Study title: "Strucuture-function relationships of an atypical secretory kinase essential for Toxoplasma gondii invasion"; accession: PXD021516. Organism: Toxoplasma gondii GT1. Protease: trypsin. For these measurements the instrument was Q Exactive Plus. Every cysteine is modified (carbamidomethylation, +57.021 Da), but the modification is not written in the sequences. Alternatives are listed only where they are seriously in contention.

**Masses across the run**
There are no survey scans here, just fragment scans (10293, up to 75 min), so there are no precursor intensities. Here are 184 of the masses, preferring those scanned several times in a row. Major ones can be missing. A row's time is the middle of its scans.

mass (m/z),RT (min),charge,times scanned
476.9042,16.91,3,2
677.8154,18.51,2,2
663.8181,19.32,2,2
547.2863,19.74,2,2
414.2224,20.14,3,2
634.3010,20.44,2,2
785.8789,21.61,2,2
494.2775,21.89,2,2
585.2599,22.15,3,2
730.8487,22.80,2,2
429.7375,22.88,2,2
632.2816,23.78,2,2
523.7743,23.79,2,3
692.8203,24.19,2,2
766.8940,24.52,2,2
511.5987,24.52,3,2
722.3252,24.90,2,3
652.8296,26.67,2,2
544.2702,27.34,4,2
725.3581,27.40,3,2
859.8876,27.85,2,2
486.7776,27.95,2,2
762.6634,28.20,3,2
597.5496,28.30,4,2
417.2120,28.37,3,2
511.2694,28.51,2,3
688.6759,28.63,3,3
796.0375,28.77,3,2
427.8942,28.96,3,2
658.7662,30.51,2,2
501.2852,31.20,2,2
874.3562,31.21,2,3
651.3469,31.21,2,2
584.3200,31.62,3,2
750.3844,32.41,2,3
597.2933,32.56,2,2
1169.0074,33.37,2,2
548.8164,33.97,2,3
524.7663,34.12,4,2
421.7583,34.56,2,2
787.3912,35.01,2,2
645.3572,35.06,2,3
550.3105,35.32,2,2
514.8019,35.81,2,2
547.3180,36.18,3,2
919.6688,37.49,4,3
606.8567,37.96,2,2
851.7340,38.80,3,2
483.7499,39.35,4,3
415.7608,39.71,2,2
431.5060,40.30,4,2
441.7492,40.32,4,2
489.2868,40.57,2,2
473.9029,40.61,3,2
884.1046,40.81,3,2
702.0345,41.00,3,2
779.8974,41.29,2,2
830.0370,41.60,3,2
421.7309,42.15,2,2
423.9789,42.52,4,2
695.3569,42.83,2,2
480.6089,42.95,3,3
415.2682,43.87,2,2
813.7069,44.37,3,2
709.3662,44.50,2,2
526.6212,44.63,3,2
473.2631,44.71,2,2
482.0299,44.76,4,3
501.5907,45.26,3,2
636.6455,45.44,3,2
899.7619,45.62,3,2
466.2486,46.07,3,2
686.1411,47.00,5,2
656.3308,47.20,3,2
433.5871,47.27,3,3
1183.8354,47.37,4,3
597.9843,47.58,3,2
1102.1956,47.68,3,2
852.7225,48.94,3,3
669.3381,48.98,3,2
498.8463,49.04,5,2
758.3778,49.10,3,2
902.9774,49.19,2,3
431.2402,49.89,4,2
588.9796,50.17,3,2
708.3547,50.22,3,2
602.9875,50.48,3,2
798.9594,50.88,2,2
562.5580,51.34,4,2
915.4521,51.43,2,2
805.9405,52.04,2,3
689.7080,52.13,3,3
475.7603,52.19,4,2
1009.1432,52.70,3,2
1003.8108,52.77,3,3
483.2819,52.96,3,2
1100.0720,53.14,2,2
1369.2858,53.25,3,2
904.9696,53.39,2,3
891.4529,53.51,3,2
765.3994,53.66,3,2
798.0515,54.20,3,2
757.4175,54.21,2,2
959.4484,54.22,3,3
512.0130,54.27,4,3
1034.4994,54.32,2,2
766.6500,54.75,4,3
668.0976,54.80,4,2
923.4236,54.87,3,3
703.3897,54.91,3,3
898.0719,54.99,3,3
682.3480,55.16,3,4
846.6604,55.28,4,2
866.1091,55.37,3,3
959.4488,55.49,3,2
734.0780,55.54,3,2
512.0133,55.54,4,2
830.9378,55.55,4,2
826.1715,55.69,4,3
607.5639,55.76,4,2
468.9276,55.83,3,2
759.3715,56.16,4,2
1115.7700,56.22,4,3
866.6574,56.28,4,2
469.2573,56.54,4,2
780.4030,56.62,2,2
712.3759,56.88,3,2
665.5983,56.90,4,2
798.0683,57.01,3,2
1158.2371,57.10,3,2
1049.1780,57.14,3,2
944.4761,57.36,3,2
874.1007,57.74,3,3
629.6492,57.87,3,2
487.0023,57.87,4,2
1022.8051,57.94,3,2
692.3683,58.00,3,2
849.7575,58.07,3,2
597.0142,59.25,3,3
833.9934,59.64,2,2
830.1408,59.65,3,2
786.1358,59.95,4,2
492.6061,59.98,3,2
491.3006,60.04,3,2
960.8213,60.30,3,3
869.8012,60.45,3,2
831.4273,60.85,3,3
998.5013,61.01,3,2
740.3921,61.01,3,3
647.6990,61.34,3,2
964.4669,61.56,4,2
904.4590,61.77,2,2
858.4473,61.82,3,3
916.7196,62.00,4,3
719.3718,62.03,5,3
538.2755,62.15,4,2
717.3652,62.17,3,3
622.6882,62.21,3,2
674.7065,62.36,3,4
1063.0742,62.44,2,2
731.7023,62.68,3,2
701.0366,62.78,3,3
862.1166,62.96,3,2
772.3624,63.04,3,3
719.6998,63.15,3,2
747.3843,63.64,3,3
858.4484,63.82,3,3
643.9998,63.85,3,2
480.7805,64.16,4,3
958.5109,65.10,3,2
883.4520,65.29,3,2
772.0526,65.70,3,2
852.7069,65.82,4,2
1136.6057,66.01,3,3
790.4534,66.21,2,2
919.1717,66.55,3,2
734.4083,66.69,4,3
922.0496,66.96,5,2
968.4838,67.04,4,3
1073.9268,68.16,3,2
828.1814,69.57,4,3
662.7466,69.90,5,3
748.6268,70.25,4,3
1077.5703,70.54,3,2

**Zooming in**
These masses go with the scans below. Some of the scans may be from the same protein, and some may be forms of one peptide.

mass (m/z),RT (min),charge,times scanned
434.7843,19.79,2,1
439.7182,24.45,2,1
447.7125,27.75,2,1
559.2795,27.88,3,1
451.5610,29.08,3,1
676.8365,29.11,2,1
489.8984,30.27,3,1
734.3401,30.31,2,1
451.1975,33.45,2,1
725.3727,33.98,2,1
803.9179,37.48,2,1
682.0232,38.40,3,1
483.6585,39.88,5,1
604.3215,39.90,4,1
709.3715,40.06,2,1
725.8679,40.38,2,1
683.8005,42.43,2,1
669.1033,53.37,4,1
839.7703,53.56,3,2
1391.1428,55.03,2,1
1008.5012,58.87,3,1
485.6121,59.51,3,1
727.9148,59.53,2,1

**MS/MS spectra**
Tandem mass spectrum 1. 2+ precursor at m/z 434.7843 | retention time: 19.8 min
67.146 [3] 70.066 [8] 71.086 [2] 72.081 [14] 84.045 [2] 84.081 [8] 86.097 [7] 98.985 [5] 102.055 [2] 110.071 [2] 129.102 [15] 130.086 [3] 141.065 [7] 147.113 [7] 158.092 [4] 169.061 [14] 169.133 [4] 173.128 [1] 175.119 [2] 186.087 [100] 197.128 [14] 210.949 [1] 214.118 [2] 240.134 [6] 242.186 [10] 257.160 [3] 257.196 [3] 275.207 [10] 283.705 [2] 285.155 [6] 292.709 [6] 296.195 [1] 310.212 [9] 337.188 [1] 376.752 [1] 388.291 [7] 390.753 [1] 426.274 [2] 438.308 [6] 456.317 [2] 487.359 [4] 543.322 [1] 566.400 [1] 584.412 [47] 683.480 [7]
Marked peaks: b2 at 186.087, y5 at 584.412, y1-H2O at 129.102, b2-NH3 at 169.061, immonium V at 72.081, int(VP) at 197.128, y2 at 275.207, int(IK) at 242.186, int(PVI) at 310.212, immonium K-NH3 at 84.081, immonium P at 70.066, y3 at 388.291, y1 at 147.113, y6 at 683.480, immonium L/I at 86.097, b3 at 285.155, y5(2+) at 292.709, int(PVIK) at 438.308, a2 at 158.092, int(VP-CO) at 169.133, y4 at 487.359, a3 at 257.160, y2-H2O at 257.196, y1-NH3 at 130.086, parent-NH3(2+) at 426.274, int(NV) at 214.118, y7-NH3(2+) at 390.753, int(VPV) at 296.195
Peptide call: ANVPVIKK
Confidence: 0.99
Source protein: Pyrophosphate--fructose 6-phosphate 1-phosphotransferase (TGGT1_226960, A0A125YKV5)

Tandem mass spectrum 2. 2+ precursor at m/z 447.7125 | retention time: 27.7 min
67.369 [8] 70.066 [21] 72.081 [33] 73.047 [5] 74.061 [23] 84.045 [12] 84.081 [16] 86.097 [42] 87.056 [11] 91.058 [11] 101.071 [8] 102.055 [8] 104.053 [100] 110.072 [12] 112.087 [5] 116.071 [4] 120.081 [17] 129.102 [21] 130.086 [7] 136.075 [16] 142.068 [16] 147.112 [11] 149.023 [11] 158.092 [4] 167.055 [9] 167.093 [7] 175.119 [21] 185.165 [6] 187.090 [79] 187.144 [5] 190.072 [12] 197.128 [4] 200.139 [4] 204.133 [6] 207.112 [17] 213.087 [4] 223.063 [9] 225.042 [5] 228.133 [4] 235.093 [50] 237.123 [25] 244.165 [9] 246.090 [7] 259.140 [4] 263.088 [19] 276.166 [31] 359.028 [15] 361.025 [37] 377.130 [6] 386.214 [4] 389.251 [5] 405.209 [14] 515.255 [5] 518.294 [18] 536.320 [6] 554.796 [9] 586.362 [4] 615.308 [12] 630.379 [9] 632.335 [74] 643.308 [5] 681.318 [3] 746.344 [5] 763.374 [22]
Marked peaks: immonium M at 104.053, y5 at 632.335, a2 at 235.093, immonium L/I at 86.097, y2 at 276.166, immonium T at 74.061, y6 at 763.374, y1 at 175.119, b2 at 263.088, y4 at 518.294, y3 at 405.209, y5-NH3 at 615.308, immonium E-H2O at 84.045, immonium N at 87.056, immonium E at 102.055, int(MN) at 246.090, b3 at 377.130, y6-NH3 at 746.344, immonium R-NH3 at 112.087, y1-NH3 at 158.092, int(NL-CO) at 200.139, y2-NH3 at 259.140, int(NL) at 228.133
Peptide call: MMNLETR
Confidence: 0.99
Source protein: Pyrophosphate--fructose 6-phosphate 1-phosphotransferase (TGGT1_226960, A0A125YKV5)

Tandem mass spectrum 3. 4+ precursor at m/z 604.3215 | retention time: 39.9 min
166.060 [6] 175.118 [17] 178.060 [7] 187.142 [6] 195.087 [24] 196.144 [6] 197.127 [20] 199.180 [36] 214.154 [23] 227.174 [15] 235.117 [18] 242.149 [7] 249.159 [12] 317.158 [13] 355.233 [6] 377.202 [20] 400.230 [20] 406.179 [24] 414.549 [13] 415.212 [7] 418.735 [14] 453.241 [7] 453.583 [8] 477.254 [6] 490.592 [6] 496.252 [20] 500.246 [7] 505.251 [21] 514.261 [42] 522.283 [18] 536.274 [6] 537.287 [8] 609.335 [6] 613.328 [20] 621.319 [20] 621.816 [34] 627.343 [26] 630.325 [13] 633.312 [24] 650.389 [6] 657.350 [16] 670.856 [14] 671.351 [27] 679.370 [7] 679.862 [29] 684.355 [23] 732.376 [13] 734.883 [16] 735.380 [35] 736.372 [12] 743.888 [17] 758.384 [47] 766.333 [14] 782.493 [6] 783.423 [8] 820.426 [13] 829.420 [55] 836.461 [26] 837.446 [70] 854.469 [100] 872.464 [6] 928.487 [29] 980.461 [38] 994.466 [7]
Marked peaks: b7 at 854.469, b7-NH3 at 837.446, y7 at 829.420, y6 at 758.384, y4 at 514.261, int(LL-CO) at 199.180, b13-NH3(2+) at 735.380, b11-NH3(2+) at 621.816, b12(2+) at 679.862, y8 at 928.487, b12-NH3(2+) at 671.351, y5 at 627.343, b7-H2O at 836.461, int(HG) at 195.087, int(PHGN) at 406.179, int(PHGNVQ) at 633.312, a2 at 214.154, int(PHGNV) at 505.251, y4-H2O at 496.252, b11-H2O(2+) at 621.319, y3 at 377.202, int(PH) at 235.117, b13(2+) at 743.888, b13-H2O(2+) at 734.883, int(LL) at 227.174, b12-H2O(2+) at 670.856, b7-H2O(2+) at 418.735, y13(2+) at 732.376, b11(2+) at 630.325, b15-NH3(2+) at 820.426, y7(2+) at 415.212, b2 at 242.149, int(LDRD) at 500.246, b3 at 355.233, y5-H2O at 609.335
Peptide call: QLLLDRDPHGNVQVAMIHTEK
Confidence: 0.99
Source protein: Pyrophosphate--fructose 6-phosphate 1-phosphotransferase (TGGT1_226960, A0A125YKV5)

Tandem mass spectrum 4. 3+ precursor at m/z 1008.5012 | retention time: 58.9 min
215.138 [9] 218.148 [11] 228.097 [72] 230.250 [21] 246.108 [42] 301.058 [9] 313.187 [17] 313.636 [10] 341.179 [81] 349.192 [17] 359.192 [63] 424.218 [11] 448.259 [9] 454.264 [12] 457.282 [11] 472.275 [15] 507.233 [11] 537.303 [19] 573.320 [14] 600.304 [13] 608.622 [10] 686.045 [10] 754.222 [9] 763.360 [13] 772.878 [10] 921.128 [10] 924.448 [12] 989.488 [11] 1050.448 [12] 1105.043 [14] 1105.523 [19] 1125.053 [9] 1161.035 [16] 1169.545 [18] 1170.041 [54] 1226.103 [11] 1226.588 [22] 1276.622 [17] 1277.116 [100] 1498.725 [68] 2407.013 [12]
Marked peaks: b4-H2O at 341.179, b3-H2O at 228.097, y13 at 1498.725, b4 at 359.192, b3 at 246.108, y20(2+) at 1169.545, int(ALQ) at 313.187, y3 at 349.192, y22(2+) at 1276.622, y20-NH3(2+) at 1161.035, b5 at 472.275, b6 at 573.320, y19(2+) at 1105.043, y7 at 763.360, b5-H2O at 454.264, y16-NH3(2+) at 924.448, y2 at 218.148, y21(2+) at 1226.103, y17(2+) at 989.488, int(IT) at 215.138, y4 at 448.259
Peptide call: SASLITLECALQTHPNYTFIGEEVMAK
Confidence: 0.90
Source protein: Pyrophosphate--fructose 6-phosphate 1-phosphotransferase (TGGT1_226960, A0A125YKV5)

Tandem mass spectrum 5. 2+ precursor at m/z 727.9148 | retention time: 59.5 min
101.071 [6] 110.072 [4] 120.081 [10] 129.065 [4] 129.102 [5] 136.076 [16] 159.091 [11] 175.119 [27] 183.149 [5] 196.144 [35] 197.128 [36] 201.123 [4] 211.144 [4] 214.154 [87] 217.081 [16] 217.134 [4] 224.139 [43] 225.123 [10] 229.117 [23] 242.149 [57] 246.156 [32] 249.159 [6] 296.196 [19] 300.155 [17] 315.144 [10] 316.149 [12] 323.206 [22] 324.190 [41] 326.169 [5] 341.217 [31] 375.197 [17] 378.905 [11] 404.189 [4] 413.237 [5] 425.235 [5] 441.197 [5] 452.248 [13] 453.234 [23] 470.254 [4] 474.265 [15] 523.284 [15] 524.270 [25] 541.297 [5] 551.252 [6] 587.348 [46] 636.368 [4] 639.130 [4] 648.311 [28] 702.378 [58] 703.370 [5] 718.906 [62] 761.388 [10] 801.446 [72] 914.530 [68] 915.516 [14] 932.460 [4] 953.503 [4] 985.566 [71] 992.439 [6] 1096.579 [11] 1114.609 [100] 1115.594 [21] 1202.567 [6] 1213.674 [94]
Marked peaks: y10 at 1114.609, y11 at 1213.674, a2 at 214.154, y7 at 801.446, y9 at 985.566, y8 at 914.530, parent-H2O(2+) at 718.906, y6 at 702.378, b2 at 242.149, y5 at 587.348, b2-H2O at 224.139, b3-NH3 at 324.190, y2 at 246.156, b3 at 341.217, y1 at 175.119, b5-NH3 at 524.270, b4-NH3 at 453.234, int(VE) at 229.117, b3-H2O at 323.206, int(VEA) at 300.155, y3 at 375.197, b5-H2O at 523.284, y4 at 474.265, b4-H2O at 452.248, b2-NH3 at 225.123, a1 at 101.071, b5 at 541.297, int(LVEA) at 413.237, b6-H2O at 636.368, int(VE-CO) at 201.123
Peptide call: QLVEALVDLVEAR
Confidence: 0.99
Source protein: Pyrophosphate--fructose 6-phosphate 1-phosphotransferase (TGGT1_226960, A0A125YKV5)

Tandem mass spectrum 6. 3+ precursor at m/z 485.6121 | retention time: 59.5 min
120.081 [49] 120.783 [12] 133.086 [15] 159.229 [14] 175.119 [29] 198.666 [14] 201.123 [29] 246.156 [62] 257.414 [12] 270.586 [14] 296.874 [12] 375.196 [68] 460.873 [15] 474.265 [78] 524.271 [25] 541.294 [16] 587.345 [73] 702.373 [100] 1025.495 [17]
The same neutral mass as scan 5, in a different charge state and at about the same time. Shared peaks include that scan's b5, y1, y2, y3, y4, y5 and y6.
Marked peaks: y6 at 702.373, y4 at 474.265, y5 at 587.345, y3 at 375.196, y2 at 246.156, y1 at 175.119, b5-NH3 at 524.271, b5 at 541.294
Peptide call: QLVEALVDLVEAR
Confidence: 0.99
Source protein: Pyrophosphate--fructose 6-phosphate 1-phosphotransferase (TGGT1_226960, A0A125YKV5)

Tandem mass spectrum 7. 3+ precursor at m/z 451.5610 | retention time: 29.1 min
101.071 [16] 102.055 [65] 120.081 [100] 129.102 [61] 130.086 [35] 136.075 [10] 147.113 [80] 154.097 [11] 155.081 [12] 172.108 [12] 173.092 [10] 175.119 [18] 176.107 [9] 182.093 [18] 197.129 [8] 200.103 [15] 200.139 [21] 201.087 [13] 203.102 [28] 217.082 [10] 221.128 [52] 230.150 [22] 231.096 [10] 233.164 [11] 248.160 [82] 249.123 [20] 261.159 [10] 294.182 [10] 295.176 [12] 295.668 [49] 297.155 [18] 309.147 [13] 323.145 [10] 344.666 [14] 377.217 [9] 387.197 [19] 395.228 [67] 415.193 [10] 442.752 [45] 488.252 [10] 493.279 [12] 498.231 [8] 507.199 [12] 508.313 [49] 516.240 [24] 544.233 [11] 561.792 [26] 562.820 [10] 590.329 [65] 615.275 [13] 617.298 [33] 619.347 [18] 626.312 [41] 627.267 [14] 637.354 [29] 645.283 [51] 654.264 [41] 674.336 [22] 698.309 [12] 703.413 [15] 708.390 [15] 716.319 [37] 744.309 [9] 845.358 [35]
Marked peaks: immonium F at 120.081, y2 at 248.160, y1 at 147.113, y3 at 395.228, immonium E at 102.055, y1-H2O at 129.102, int(FT-CO) at 221.128, b5 at 645.283, y4 at 508.313, y10(2+) at 626.312, b6 at 716.319, y1-NH3 at 130.086, b7 at 845.358, y5 at 637.354, a2 at 203.102, y9(2+) at 561.792, b4 at 516.240, y2-H2O at 230.150, int(FT) at 249.123, b3 at 387.197, y5-H2O at 619.347, y6 at 708.390, b5-H2O at 627.267, int(EA) at 201.087, b6-H2O at 698.309, int(LF-CO) at 233.164, int(EREE) at 544.233, b2 at 231.096, int(LF) at 261.159, b5(2+) at 323.145, int(ERE) at 415.193, int(EA-CO) at 173.092, y3-H2O at 377.217, b4-H2O at 498.231
Peptide call: TEREEAELFTK
Confidence: 0.99
Source protein: Pyrophosphate--fructose 6-phosphate 1-phosphotransferase (TGGT1_226960, A0A125YKV5)

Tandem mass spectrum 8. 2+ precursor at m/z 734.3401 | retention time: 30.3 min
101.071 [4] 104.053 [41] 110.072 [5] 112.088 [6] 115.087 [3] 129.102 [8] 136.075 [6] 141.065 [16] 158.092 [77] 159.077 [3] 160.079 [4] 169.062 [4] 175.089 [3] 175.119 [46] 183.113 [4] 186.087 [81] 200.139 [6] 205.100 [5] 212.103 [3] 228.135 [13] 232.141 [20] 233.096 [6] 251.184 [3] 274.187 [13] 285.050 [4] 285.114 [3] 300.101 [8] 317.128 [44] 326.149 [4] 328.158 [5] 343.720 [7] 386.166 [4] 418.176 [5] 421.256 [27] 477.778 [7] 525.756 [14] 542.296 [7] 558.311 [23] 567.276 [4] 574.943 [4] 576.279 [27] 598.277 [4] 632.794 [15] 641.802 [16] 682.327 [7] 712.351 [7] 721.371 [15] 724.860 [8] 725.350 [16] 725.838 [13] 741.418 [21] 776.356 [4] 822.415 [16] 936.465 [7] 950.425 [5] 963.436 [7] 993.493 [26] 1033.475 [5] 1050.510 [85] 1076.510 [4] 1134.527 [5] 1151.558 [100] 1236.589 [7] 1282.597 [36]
Marked peaks: y10 at 1151.558, y9 at 1050.510, b2 at 186.087, a2 at 158.092, y1 at 175.119, b3 at 317.128, immonium M at 104.053, y11 at 1282.597, y10(2+) at 576.279, y3 at 421.256, y8 at 993.493, y4 at 558.311, y11(2+) at 641.802, int(TG-H2O) at 141.065, y6 at 822.415, y5 at 721.371, y11-H2O(2+) at 632.794, y9(2+) at 525.756, parent-NH3(2+) at 725.838, y2 at 274.187, b3-NH3 at 300.101, y7 at 936.465, immonium R-NH3 at 112.088, int(MT) at 233.096, immonium Y at 136.075, y10-NH3 at 1134.527, immonium H at 110.072, int(MT-CO) at 205.100, y9-NH3 at 1033.475, b4 at 418.176, y10-H2O(2+) at 567.276, b2-NH3 at 169.062, int(TG) at 159.077
Peptide call: NAMTGGNTYHFVR
Confidence: 0.90
Source protein: Pyrophosphate--fructose 6-phosphate 1-phosphotransferase (TGGT1_226960, A0A125YKV5)

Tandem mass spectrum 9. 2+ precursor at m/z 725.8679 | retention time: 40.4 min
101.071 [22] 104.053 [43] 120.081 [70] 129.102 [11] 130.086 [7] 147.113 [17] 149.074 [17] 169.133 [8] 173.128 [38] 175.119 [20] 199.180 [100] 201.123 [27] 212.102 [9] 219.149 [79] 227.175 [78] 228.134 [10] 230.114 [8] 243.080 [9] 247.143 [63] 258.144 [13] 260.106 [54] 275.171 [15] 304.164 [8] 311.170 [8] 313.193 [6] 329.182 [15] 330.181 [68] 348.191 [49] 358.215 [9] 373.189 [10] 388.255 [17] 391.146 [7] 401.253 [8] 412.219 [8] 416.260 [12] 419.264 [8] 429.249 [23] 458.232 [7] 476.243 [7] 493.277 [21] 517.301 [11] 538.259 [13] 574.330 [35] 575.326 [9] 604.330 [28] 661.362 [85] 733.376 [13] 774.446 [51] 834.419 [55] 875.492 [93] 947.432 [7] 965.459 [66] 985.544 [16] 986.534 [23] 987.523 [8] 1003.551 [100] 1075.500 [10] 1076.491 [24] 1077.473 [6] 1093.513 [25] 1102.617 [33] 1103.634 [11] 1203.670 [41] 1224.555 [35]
Marked peaks: a2 at 199.180, b2 at 227.175, y8 at 965.459, y7 at 834.419, immonium M at 104.053, y10 at 1224.555, y5 at 604.330, y9 at 1093.513, y9-NH3 at 1076.491, immonium Q at 101.071, y3 at 388.255, y1 at 147.113, y2 at 275.171, y2-NH3 at 258.144, y6 at 733.376, y9-H2O(2+) at 538.259, y1-H2O at 129.102, y4 at 517.301, int(LMQ) at 373.189, y9-H2O at 1075.500, b3 at 358.215, y1-NH3 at 130.086, int(MQM) at 391.146
Peptide call: LLMQMTESELQK
Confidence: 0.99
Source protein: Pyrophosphate--fructose 6-phosphate 1-phosphotransferase (TGGT1_226960, A0A125YKV5)

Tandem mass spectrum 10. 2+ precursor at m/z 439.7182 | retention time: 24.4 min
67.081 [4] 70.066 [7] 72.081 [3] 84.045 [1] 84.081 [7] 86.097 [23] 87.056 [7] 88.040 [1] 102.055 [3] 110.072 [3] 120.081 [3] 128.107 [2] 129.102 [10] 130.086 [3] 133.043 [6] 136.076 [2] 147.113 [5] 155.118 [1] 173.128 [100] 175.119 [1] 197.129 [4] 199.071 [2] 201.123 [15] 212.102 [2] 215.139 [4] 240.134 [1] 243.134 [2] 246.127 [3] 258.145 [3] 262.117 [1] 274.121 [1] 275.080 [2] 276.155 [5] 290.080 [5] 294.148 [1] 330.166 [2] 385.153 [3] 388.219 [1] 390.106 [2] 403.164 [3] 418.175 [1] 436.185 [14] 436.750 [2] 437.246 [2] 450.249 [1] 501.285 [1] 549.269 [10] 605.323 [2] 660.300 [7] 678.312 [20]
Marked peaks: a2 at 173.128, immonium L/I at 86.097, y5 at 678.312, b2 at 201.123, y3 at 436.185, y1-H2O at 129.102, y4 at 549.269, y5-H2O at 660.300, immonium K-NH3 at 84.081, immonium C(cam) at 133.043, int(CE) at 290.080, y2 at 276.155, y1 at 147.113, int(LE-CO) at 215.139, immonium E at 102.055, y1-NH3 at 130.086, int(IC-CO) at 246.127, int(EIC-H2O) at 385.153, y2-H2O at 258.145, int(EIC) at 403.164, int(LE) at 243.134, b3 at 330.166, int(IC) at 274.121, y3-H2O at 418.175, immonium E-H2O at 84.045
Peptide call: SLEICEK
Confidence: 0.99
Source protein: Pyrophosphate--fructose 6-phosphate 1-phosphotransferase (TGGT1_226960, A0A125YKV5)

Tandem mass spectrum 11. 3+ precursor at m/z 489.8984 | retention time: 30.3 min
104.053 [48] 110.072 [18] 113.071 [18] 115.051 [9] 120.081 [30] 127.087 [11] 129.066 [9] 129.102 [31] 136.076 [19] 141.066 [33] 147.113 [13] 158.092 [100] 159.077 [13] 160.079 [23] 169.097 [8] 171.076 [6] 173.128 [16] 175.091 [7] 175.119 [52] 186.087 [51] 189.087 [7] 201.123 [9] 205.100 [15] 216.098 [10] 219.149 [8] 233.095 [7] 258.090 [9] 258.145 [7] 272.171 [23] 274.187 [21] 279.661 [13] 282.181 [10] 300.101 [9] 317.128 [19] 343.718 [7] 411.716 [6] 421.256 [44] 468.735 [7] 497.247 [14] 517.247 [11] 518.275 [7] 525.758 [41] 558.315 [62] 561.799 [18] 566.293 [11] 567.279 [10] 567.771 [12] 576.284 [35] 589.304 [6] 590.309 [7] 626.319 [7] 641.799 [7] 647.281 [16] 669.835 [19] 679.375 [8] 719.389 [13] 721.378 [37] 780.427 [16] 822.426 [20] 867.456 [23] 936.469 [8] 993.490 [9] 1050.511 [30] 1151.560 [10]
Same neutral mass as scan 8, in a different charge state and at about the same time. Recurring here: that scan's y6, y7, y8, y9, y9(2+), y10, y10(2+) and y11(2+).
Marked peaks: a2 at 158.092, y4 at 558.315, y1 at 175.119, b2 at 186.087, immonium M at 104.053, y3 at 421.256, y9(2+) at 525.758, y5 at 721.378, y10(2+) at 576.284, int(TG-H2O) at 141.066, immonium F at 120.081, y9 at 1050.511, y2 at 274.187, y6 at 822.426, b3 at 317.128, immonium Y at 136.076, immonium H at 110.072, b12(2+) at 647.281, int(MT-CO) at 205.100, y8(2+) at 497.247, y4(2+) at 279.661, int(TG) at 159.077, y10-NH3(2+) at 567.771, y9-NH3(2+) at 517.247, y10-H2O(2+) at 567.279, y10 at 1151.560, int(NT) at 216.098, int(GG) at 115.051, b3-NH3 at 300.101, y8 at 993.490, y7 at 936.469, int(MT) at 233.095, y7(2+) at 468.735, y11(2+) at 641.799, y6(2+) at 411.716
Peptide call: NAMTGGNTYHFVR
Confidence: 0.99
Source protein: Pyrophosphate--fructose 6-phosphate 1-phosphotransferase (TGGT1_226960, A0A125YKV5)

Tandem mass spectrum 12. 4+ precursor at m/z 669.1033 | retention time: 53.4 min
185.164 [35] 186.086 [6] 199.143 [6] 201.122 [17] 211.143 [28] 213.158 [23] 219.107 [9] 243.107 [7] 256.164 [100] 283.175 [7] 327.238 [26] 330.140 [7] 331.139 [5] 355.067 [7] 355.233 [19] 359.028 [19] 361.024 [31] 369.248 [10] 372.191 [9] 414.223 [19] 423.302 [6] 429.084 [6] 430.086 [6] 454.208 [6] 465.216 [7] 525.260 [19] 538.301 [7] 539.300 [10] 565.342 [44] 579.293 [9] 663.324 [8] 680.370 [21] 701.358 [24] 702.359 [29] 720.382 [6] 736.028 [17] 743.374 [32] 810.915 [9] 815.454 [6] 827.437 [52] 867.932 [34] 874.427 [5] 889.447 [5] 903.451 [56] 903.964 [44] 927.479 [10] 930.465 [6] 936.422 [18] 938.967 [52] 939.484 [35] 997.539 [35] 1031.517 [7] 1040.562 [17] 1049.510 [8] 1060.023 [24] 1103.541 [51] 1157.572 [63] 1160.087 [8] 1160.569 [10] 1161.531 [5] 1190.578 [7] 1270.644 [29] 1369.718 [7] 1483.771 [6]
Marked peaks: b3 at 256.164, y9 at 1157.572, y16(2+) at 903.451, y17(2+) at 938.967, y6 at 827.437, y21(2+) at 1103.541, y4 at 565.342, y8 at 997.539, int(VL-CO) at 185.164, y15(2+) at 867.932, b16(2+) at 702.359, y10 at 1270.644, a4 at 327.238, y20(2+) at 1060.023, int(VL) at 213.158, y5 at 680.370, y6(2+) at 414.223, b4 at 355.233, y21(3+) at 736.028, int(LS) at 201.122, int(GVVL) at 369.248, y13(2+) at 810.915, y9(2+) at 579.293, y22(2+) at 1160.087, y19(2+) at 1031.517, y11 at 1369.718, y4(2+) at 283.175, int(SGGQ) at 330.140, int(GGQ) at 243.107, y12 at 1483.771, y17-NH3(2+) at 930.465, int(GQ) at 186.086, int(VV) at 199.143, int(ICG) at 331.139
Peptide call: VGVVLSGGQAAGGHNVICGIFDYVKR
Confidence: 0.99
Source protein: Pyrophosphate--fructose 6-phosphate 1-phosphotransferase (TGGT1_226960, A0A125YKV5)

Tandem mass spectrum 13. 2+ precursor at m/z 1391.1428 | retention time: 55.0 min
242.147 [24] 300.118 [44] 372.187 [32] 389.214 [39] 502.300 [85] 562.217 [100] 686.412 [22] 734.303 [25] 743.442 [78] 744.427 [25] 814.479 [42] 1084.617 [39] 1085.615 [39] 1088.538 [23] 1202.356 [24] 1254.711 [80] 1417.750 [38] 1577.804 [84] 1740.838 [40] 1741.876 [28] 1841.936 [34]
Marked peaks: int(PSDFD) at 562.217, y4 at 502.300, y15 at 1577.804, y13 at 1254.711, y7 at 743.442, int(PSD) at 300.118, y8 at 814.479, y3 at 389.214, y11+i at 1085.615, y11 at 1084.617, y17 at 1841.936, y3-NH3 at 372.187, y6 at 686.412
Peptide call: SGYPSDFDATYCYGLGNVAGALIQNK
Confidence: 0.90
Source protein: Pyrophosphate--fructose 6-phosphate 1-phosphotransferase (TGGT1_226960, A0A125YKV5)

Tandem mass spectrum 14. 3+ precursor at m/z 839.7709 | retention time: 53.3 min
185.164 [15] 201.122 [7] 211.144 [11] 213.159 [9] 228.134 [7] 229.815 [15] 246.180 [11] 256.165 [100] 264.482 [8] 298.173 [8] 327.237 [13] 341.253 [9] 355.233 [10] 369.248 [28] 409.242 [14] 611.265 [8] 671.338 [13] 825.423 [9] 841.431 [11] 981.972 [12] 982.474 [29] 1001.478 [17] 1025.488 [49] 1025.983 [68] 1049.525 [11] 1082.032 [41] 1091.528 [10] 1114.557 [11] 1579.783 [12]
Against scan 12, the neutral mass is about 156.09 Da lighter. Shared peaks include scan 12's b3 and b4. Moved by the same mass, divided by the ion's charge: that scan's y4 to 409.242 (y3 here), y6 to 671.338 (y5 here), y9 to 1001.478 (y8 here), y10 to 1114.557 (y9 here), y20(2+) to 981.972 (y19(2+) here).
Marked peaks: b3 at 256.165, y20(2+)+i at 1025.983, y20(2+) at 1025.488, y21(2+) at 1082.032, y19(2+)+i at 982.474, int(GVVL) at 369.248, y8 at 1001.478, int(VL-CO) at 185.164, y3 at 409.242, a4 at 327.237, y5 at 671.338, y19(2+) at 981.972, y9 at 1114.557, y2 at 246.180, b4 at 355.233, int(VL) at 213.159, int(LS) at 201.122
Peptide call: VGVVLSGGQAAGGHNVICGIFDYVK
Confidence: 0.90
Source protein: Pyrophosphate--fructose 6-phosphate 1-phosphotransferase (TGGT1_226960, A0A125YKV5)

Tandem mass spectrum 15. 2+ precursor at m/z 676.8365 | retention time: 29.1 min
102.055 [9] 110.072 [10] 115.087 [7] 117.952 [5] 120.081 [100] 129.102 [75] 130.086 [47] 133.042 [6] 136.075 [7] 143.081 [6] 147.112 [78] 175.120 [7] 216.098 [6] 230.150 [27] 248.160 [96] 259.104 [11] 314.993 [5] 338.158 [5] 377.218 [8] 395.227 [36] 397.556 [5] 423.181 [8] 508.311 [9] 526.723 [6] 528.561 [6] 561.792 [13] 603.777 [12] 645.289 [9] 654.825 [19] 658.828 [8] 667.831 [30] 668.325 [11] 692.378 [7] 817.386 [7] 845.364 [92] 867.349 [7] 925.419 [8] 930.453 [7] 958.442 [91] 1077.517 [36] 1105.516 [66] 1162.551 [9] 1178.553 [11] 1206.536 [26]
Same neutral mass as scan 7, in a different charge state and at about the same time. Shared peaks include that scan's b5, b7, y1, y2, y3, y4 and y9(2+).
Marked peaks: immonium F at 120.081, y2 at 248.160, b7 at 845.364, b8 at 958.442, y1 at 147.112, y1-H2O at 129.102, b9 at 1105.516, y1-NH3 at 130.086, y3 at 395.227, a9 at 1077.517, parent-H2O(2+) at 667.831, y2-H2O at 230.150, y9(2+) at 561.792, b10(2+) at 603.777, parent-NH3(2+) at 668.325, immonium E at 102.055, y4 at 508.311, b5 at 645.289, y3-H2O at 377.218, b7(2+) at 423.181, a8 at 930.453
Peptide call: TEREEAELFTK
Confidence: 0.99
Source protein: Pyrophosphate--fructose 6-phosphate 1-phosphotransferase (TGGT1_226960, A0A125YKV5)

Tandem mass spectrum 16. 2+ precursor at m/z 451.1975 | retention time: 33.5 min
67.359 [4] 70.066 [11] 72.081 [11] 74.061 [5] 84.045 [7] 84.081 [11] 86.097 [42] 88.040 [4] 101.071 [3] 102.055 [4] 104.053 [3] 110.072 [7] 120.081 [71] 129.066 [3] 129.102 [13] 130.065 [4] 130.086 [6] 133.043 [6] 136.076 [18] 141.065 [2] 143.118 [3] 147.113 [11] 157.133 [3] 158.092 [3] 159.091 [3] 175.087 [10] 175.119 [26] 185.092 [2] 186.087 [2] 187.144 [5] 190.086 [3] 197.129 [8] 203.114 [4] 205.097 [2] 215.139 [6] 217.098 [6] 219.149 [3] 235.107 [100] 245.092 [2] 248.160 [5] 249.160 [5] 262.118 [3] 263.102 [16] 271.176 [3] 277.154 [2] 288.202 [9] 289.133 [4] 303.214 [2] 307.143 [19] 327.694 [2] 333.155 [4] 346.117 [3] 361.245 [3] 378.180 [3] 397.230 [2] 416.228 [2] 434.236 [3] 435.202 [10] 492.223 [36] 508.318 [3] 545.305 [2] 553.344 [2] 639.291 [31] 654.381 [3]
Marked peaks: a2 at 235.107, immonium F at 120.081, y5 at 492.223, y6 at 639.291, y2 at 307.143, b2 at 263.102, y1-H2O at 129.102, immonium K-NH3 at 84.081, y1 at 147.113, y4 at 435.202, immonium C(cam) at 133.043, y1-NH3 at 130.086, a1 at 88.040, int(FGGA) at 333.155, y2-H2O at 289.133, int(GGAC) at 346.117, int(GA-CO) at 101.071, y3 at 378.180, int(FGG) at 262.118, int(GA) at 129.066, int(FG) at 205.097, b2-H2O at 245.092, int(GGA) at 186.087
Peptide call: DFFGGACK
Confidence: 0.99
Source protein: Pyrophosphate--fructose 6-phosphate 1-phosphotransferase (TGGT1_226960, A0A125YKV5)

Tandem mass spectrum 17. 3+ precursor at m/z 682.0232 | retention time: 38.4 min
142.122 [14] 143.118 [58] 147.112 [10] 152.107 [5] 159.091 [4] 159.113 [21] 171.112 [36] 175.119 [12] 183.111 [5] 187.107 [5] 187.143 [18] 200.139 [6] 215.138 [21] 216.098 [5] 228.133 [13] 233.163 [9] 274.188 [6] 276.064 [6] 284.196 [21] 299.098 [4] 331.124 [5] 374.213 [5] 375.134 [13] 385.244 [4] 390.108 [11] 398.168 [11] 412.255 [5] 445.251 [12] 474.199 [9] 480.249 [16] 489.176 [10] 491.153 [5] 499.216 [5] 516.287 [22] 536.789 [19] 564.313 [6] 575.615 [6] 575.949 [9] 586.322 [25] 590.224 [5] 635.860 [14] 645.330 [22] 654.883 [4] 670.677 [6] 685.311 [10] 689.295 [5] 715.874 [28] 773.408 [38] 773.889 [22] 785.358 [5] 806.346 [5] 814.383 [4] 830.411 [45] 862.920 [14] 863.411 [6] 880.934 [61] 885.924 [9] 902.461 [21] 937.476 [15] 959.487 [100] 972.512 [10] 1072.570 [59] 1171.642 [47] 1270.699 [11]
Marked peaks: y9 at 959.487, y16(2+) at 880.934, y10 at 1072.570, a2 at 143.118, y11 at 1171.642, y15(2+) at 830.411, b2 at 171.112, y13(2+) at 715.874, y11(2+) at 586.322, y6 at 645.330, y5 at 516.287, int(LT) at 215.138, y8 at 902.461, b3 at 284.196, y10(2+) at 536.789, int(LT-CO) at 187.143, y9(2+) at 480.249, y17(2+) at 937.476, y12(2+) at 635.860, b17-NH3(2+) at 862.920, int(DCV) at 375.134, y1 at 175.119, y4 at 445.251, y12 at 1270.699, int(NDC) at 390.108, int(NDCV) at 489.176, int(DCVV) at 474.199, int(DC) at 276.064, int(TNDC) at 491.153, int(TND) at 331.124, y3 at 374.213, int(TN) at 216.098, b4 at 385.244
Peptide call: GLLTNDCVVIGEKEAAAQR
Confidence: 0.99
Source protein: Pyrophosphate--fructose 6-phosphate 1-phosphotransferase (TGGT1_226960, A0A125YKV5)

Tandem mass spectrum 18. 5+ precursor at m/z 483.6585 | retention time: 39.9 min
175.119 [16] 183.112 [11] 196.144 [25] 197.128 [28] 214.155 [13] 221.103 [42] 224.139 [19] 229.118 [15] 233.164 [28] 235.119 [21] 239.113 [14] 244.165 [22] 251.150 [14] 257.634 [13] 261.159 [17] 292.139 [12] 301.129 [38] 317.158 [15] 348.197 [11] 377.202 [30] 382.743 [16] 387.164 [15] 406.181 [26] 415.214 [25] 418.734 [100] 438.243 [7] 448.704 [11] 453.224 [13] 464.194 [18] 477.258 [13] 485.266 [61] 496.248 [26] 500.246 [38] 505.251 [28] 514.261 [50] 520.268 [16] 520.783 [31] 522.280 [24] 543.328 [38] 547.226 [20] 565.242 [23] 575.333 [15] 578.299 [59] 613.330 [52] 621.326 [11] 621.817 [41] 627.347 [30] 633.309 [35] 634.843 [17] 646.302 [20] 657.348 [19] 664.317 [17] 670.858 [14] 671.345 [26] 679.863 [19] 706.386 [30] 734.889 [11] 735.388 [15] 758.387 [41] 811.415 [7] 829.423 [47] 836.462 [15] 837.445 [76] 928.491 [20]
The same neutral mass as scan 3, at another charge and at about the same time. Shared peaks include that scan's b12(2+), y3, y4, y5, y6, y7, y7(2+) and y8.
Marked peaks: b7-H2O(2+) at 418.734, b7-NH3 at 837.445, y4 at 514.261, y7 at 829.423, int(HT-H2O) at 221.103, y6 at 758.387, b11-NH3(2+) at 621.817, int(LDRD) at 500.246, int(PHGNVQ) at 633.309, y5 at 627.347, y3 at 377.202, int(PHGNV) at 505.251, b12-NH3(2+) at 671.345, int(PHGN) at 406.181, y4-H2O at 496.248, y7(2+) at 415.214, int(PH) at 235.119, y8 at 928.491, b2-H2O at 224.139, b12(2+) at 679.863, y9-NH3(2+) at 520.268, b13-H2O(2+)+i at 735.388, b7-H2O at 836.462, int(LD) at 229.118, int(DRD) at 387.164, int(IH) at 251.150, b12-H2O(2+) at 670.858, int(HT) at 239.113, y4(2+) at 257.634, a2 at 214.155, int(PHG) at 292.139, b13-H2O(2+) at 734.889, b11-H2O(2+) at 621.326, y7-H2O at 811.415
Peptide call: QLLLDRDPHGNVQVAMIHTEK
Confidence: 0.90
Source protein: Pyrophosphate--fructose 6-phosphate 1-phosphotransferase (TGGT1_226960, A0A125YKV5)

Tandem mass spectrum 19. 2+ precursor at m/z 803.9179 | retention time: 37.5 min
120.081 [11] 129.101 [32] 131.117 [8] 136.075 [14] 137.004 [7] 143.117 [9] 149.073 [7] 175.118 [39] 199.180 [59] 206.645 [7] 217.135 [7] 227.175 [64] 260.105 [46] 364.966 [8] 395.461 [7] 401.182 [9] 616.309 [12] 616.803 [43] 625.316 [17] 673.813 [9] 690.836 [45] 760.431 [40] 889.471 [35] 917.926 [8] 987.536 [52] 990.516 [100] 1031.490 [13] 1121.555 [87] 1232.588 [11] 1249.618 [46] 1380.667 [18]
Compared with scan 9, the neutral mass is about 156.10 Da heavier. Recurring here: that scan's b2. Shifted by that mass: that scan's y5 to 760.431 (y6 here), y6 to 889.471 (y7 here), y7 to 990.516 (y8 here), y8 to 1121.555 (y9 here), y9 to 1249.618 (y10 here).
Marked peaks: y8 at 990.516, y9 at 1121.555, b2 at 227.175, a2 at 199.180, int(MQ) at 260.105, y10 at 1249.618, y11(2+) at 690.836, y10-NH3(2+) at 616.803, y6 at 760.431, y1 at 175.118, y7 at 889.471, y11 at 1380.667, y10(2+) at 625.316, y10-H2O(2+) at 616.309, y10-NH3 at 1232.588
Peptide call: LLMQMTESELQKR
Confidence: 0.99
Source protein: Pyrophosphate--fructose 6-phosphate 1-phosphotransferase (TGGT1_226960, A0A125YKV5)

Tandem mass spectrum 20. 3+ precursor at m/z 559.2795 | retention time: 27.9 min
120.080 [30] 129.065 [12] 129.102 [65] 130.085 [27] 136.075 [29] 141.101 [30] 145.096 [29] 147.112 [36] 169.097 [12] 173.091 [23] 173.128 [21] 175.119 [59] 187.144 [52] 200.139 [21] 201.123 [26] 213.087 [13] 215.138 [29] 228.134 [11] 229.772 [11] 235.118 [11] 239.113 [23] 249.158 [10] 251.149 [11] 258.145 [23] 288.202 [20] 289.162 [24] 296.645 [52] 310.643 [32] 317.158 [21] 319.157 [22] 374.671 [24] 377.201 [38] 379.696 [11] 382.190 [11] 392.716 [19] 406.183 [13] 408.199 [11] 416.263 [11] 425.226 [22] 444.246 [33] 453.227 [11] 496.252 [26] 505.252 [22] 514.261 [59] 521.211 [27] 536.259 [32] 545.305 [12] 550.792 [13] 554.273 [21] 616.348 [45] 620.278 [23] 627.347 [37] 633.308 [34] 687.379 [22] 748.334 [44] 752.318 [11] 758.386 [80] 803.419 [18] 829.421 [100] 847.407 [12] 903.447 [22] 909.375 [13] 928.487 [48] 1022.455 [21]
Compared with scan 18, this peptide measures about 738.44 Da lighter. Recurring here: that scan's y3, y4, y5, y6, y7 and y8. Moved by the same mass, divided by the ion's charge: that scan's b12(2+) to 310.643 (b6(2+) here).
Marked peaks: y7 at 829.421, y6 at 758.386, y1-H2O at 129.102, y4 at 514.261, y8 at 928.487, b7 at 748.334, y3 at 377.201, y5 at 627.347, y1 at 147.112, int(PHGNVQ) at 633.308, b6(2+) at 310.643, y1-NH3 at 130.085, b5 at 521.211, y4-H2O at 496.252, b7(2+) at 374.671, b6 at 620.278, y2-H2O at 258.145, int(PHGNV) at 505.252, int(PHGN) at 406.183, b2 at 213.087, b8 at 847.407, int(AMIH) at 453.227, int(HGNV) at 408.199, int(MIH) at 382.190, y6(2+) at 379.696
Peptide call: DPHGNVQVAMIHTEK
Confidence: 0.99
Source protein: Pyrophosphate--fructose 6-phosphate 1-phosphotransferase (TGGT1_226960, A0A125YKV5)

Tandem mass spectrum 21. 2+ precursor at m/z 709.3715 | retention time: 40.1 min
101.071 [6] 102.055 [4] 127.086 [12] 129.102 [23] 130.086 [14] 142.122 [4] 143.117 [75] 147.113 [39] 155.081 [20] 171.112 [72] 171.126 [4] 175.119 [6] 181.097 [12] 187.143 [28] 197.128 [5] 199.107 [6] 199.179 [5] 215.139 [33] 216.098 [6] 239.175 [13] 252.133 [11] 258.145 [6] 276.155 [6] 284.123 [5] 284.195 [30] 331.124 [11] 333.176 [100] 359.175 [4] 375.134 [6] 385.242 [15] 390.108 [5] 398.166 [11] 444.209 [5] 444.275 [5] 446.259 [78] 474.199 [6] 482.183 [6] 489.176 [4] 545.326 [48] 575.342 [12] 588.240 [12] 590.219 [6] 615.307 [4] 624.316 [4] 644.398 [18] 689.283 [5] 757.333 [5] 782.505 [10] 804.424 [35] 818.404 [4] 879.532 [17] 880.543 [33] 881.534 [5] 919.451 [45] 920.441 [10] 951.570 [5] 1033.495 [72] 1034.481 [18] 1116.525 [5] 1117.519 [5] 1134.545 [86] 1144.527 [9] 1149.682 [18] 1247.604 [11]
Against scan 17, this peptide measures about 626.32 Da lighter. Recurring here: scan 17's b2, b3 and b4. Moved by the same mass, divided by the ion's charge: that scan's y9 to 333.176 (y3 here), y10 to 446.259 (y4 here), y11 to 545.326 (y5 here), y17(2+) to 624.316 (y11(2+) here).
Marked peaks: y3 at 333.176, y10 at 1134.545, y4 at 446.259, a2 at 143.117, b2 at 171.112, y9 at 1033.495, y5 at 545.326, y8 at 919.451, y1 at 147.113, y7 at 804.424, int(LT) at 215.139, b3 at 284.195, int(LT-CO) at 187.143, y1-H2O at 129.102, y6 at 644.398, b4 at 385.242, y1-NH3 at 130.086, int(TND) at 331.124, int(DCV) at 375.134, int(DCVV) at 474.199, int(TN) at 216.098, y2-H2O at 258.145, y2 at 276.155, int(NDC) at 390.108, y10-NH3 at 1117.519, y10-H2O at 1116.525, int(LTND) at 444.209, int(LT-H2O) at 197.128, immonium E at 102.055, y11(2+) at 624.316, int(CVV) at 359.175, int(NDCV) at 489.176, y11-H2O(2+) at 615.307
Peptide call: GLLTNDCVVIGEK
Confidence: 0.99
Source protein: Pyrophosphate--fructose 6-phosphate 1-phosphotransferase (TGGT1_226960, A0A125YKV5)

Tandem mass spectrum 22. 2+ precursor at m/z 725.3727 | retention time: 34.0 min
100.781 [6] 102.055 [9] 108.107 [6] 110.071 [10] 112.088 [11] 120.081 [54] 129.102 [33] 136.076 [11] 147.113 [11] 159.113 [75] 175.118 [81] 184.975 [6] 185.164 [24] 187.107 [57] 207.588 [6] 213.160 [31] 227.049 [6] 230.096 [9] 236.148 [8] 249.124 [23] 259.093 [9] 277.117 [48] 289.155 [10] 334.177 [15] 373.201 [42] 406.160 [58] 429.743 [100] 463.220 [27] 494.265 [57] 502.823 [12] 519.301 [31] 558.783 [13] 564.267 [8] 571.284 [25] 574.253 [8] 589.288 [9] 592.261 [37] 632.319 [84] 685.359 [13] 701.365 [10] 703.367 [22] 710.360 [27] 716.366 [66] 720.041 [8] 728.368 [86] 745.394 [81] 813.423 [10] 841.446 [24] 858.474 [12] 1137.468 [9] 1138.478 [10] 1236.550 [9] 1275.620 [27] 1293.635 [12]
Marked peaks: y7(2+) at 429.743, y6-NH3 at 728.368, y10(2+) at 632.319, y1 at 175.118, y6 at 745.394, a2 at 159.113, parent-H2O(2+) at 716.366, int(FEE) at 406.160, b2 at 187.107, y8(2+) at 494.265, immonium F at 120.081, int(FE) at 277.117, y6(2+) at 373.201, b5 at 592.261, y4 at 519.301, b4 at 463.220, b11 at 1275.620, int(PESTR) at 571.284, y7-NH3 at 841.446, int(FE-CO) at 249.124, b3 at 334.177, y9(2+) at 558.783, y7 at 858.474, immonium R-NH3 at 112.088, int(EE) at 259.093, immonium E at 102.055, a5 at 564.267, b5-H2O at 574.253
Peptide call: SVFEELPESTRR
Confidence: 0.99
Source protein: Pyrophosphate--fructose 6-phosphate 1-phosphotransferase (TGGT1_226960, A0A125YKV5)

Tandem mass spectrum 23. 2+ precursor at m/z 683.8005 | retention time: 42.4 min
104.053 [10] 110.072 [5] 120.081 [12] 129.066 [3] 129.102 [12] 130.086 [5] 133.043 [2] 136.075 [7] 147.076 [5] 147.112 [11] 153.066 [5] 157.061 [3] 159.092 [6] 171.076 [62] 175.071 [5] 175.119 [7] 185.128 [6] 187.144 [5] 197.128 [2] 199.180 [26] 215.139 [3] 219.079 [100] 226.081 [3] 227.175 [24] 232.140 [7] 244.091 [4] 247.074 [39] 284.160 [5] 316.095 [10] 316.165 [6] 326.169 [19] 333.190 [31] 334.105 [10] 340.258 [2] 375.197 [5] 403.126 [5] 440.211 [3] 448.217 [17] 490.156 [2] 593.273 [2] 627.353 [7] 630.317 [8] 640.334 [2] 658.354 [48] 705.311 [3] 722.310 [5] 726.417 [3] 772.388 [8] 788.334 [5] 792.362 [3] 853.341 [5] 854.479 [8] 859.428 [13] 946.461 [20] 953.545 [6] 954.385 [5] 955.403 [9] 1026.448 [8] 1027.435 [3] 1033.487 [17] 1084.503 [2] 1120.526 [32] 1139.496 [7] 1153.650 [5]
Marked peaks: a2 at 219.079, y5 at 658.354, b2 at 247.074, y10 at 1120.526, y2 at 333.190, y8 at 946.461, int(PLD) at 326.169, y9 at 1033.487, y3 at 448.217, y7 at 859.428, y1-H2O at 129.102, y1 at 147.112, b3-H2O at 316.095, immonium M at 104.053, b3 at 334.105, y6 at 772.388, y2-NH3 at 316.165, immonium W at 159.092, int(SS) at 175.071, y1-NH3 at 130.086, b4-H2O at 403.126, int(SS-CO) at 147.076, int(NPLD) at 440.211, int(SS-H2O) at 157.061, b5-H2O at 490.156
Peptide call: DMSSSSNPLDWK
Confidence: 0.99
Source protein: Pyrophosphate--fructose 6-phosphate 1-phosphotransferase (TGGT1_226960, A0A125YKV5)

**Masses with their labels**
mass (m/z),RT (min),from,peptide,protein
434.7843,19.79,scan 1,ANVPVIKK,Pyrophosphate--fructose 6-phosphate 1-phosphotransferase (A0A125YKV5)
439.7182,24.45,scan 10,SLEICEK,Pyrophosphate--fructose 6-phosphate 1-phosphotransferase (A0A125YKV5)
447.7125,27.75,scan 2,MMNLETR,Pyrophosphate--fructose 6-phosphate 1-phosphotransferase (A0A125YKV5)
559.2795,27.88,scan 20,DPHGNVQVAMIHTEK,Pyrophosphate--fructose 6-phosphate 1-phosphotransferase (A0A125YKV5)
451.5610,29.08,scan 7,TEREEAELFTK,Pyrophosphate--fructose 6-phosphate 1-phosphotransferase (A0A125YKV5)
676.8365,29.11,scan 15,TEREEAELFTK,Pyrophosphate--fructose 6-phosphate 1-phosphotransferase (A0A125YKV5)
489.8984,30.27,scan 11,NAMTGGNTYHFVR,Pyrophosphate--fructose 6-phosphate 1-phosphotransferase (A0A125YKV5)
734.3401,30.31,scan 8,NAMTGGNTYHFVR,Pyrophosphate--fructose 6-phosphate 1-phosphotransferase (A0A125YKV5)
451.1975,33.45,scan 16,DFFGGACK,Pyrophosphate--fructose 6-phosphate 1-phosphotransferase (A0A125YKV5)
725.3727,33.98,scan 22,SVFEELPESTRR,Pyrophosphate--fructose 6-phosphate 1-phosphotransferase (A0A125YKV5)
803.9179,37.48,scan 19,LLMQMTESELQKR,Pyrophosphate--fructose 6-phosphate 1-phosphotransferase (A0A125YKV5)
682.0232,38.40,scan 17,GLLTNDCVVIGEKEAAAQR,Pyrophosphate--fructose 6-phosphate 1-phosphotransferase (A0A125YKV5)
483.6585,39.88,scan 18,QLLLDRDPHGNVQVAMIHTEK,Pyrophosphate--fructose 6-phosphate 1-phosphotransferase (A0A125YKV5)
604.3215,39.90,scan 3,QLLLDRDPHGNVQVAMIHTEK,Pyrophosphate--fructose 6-phosphate 1-phosphotransferase (A0A125YKV5)
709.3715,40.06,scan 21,GLLTNDCVVIGEK,Pyrophosphate--fructose 6-phosphate 1-phosphotransferase (A0A125YKV5)
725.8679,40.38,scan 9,LLMQMTESELQK,Pyrophosphate--fructose 6-phosphate 1-phosphotransferase (A0A125YKV5)
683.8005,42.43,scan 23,DMSSSSNPLDWK,Pyrophosphate--fructose 6-phosphate 1-phosphotransferase (A0A125YKV5)
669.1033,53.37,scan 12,VGVVLSGGQAAGGHNVICGIFDYVKR,Pyrophosphate--fructose 6-phosphate 1-phosphotransferase (A0A125YKV5)
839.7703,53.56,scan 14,VGVVLSGGQAAGGHNVICGIFDYVK,Pyrophosphate--fructose 6-phosphate 1-phosphotransferase (A0A125YKV5)
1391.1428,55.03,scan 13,SGYPSDFDATYCYGLGNVAGALIQNK,Pyrophosphate--fructose 6-phosphate 1-phosphotransferase (A0A125YKV5)
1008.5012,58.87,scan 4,SASLITLECALQTHPNYTFIGEEVMAK,Pyrophosphate--fructose 6-phosphate 1-phosphotransferase (A0A125YKV5)
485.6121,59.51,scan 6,QLVEALVDLVEAR,Pyrophosphate--fructose 6-phosphate 1-phosphotransferase (A0A125YKV5)
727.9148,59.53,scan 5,QLVEALVDLVEAR,Pyrophosphate--fructose 6-phosphate 1-phosphotransferase (A0A125YKV5)

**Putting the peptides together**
- Scans 1, 2, 3, 4, 5, 6, 7, 8, 9, 10, 11, 12, 13, 14, 15, 16, 17, 18, 19, 20, 21, 22 and 23: 19 peptides of Pyrophosphate--fructose 6-phosphate 1-phosphotransferase (TGGT1_226960, A0A125YKV5). These scans cover residues 133-158, 216-222, 295-307, 312-338, 344-356, 406-451, 470-495, 505-516, 525-531, 535-542, 657-664, 715-733 and 744-754 of its 1225 residues.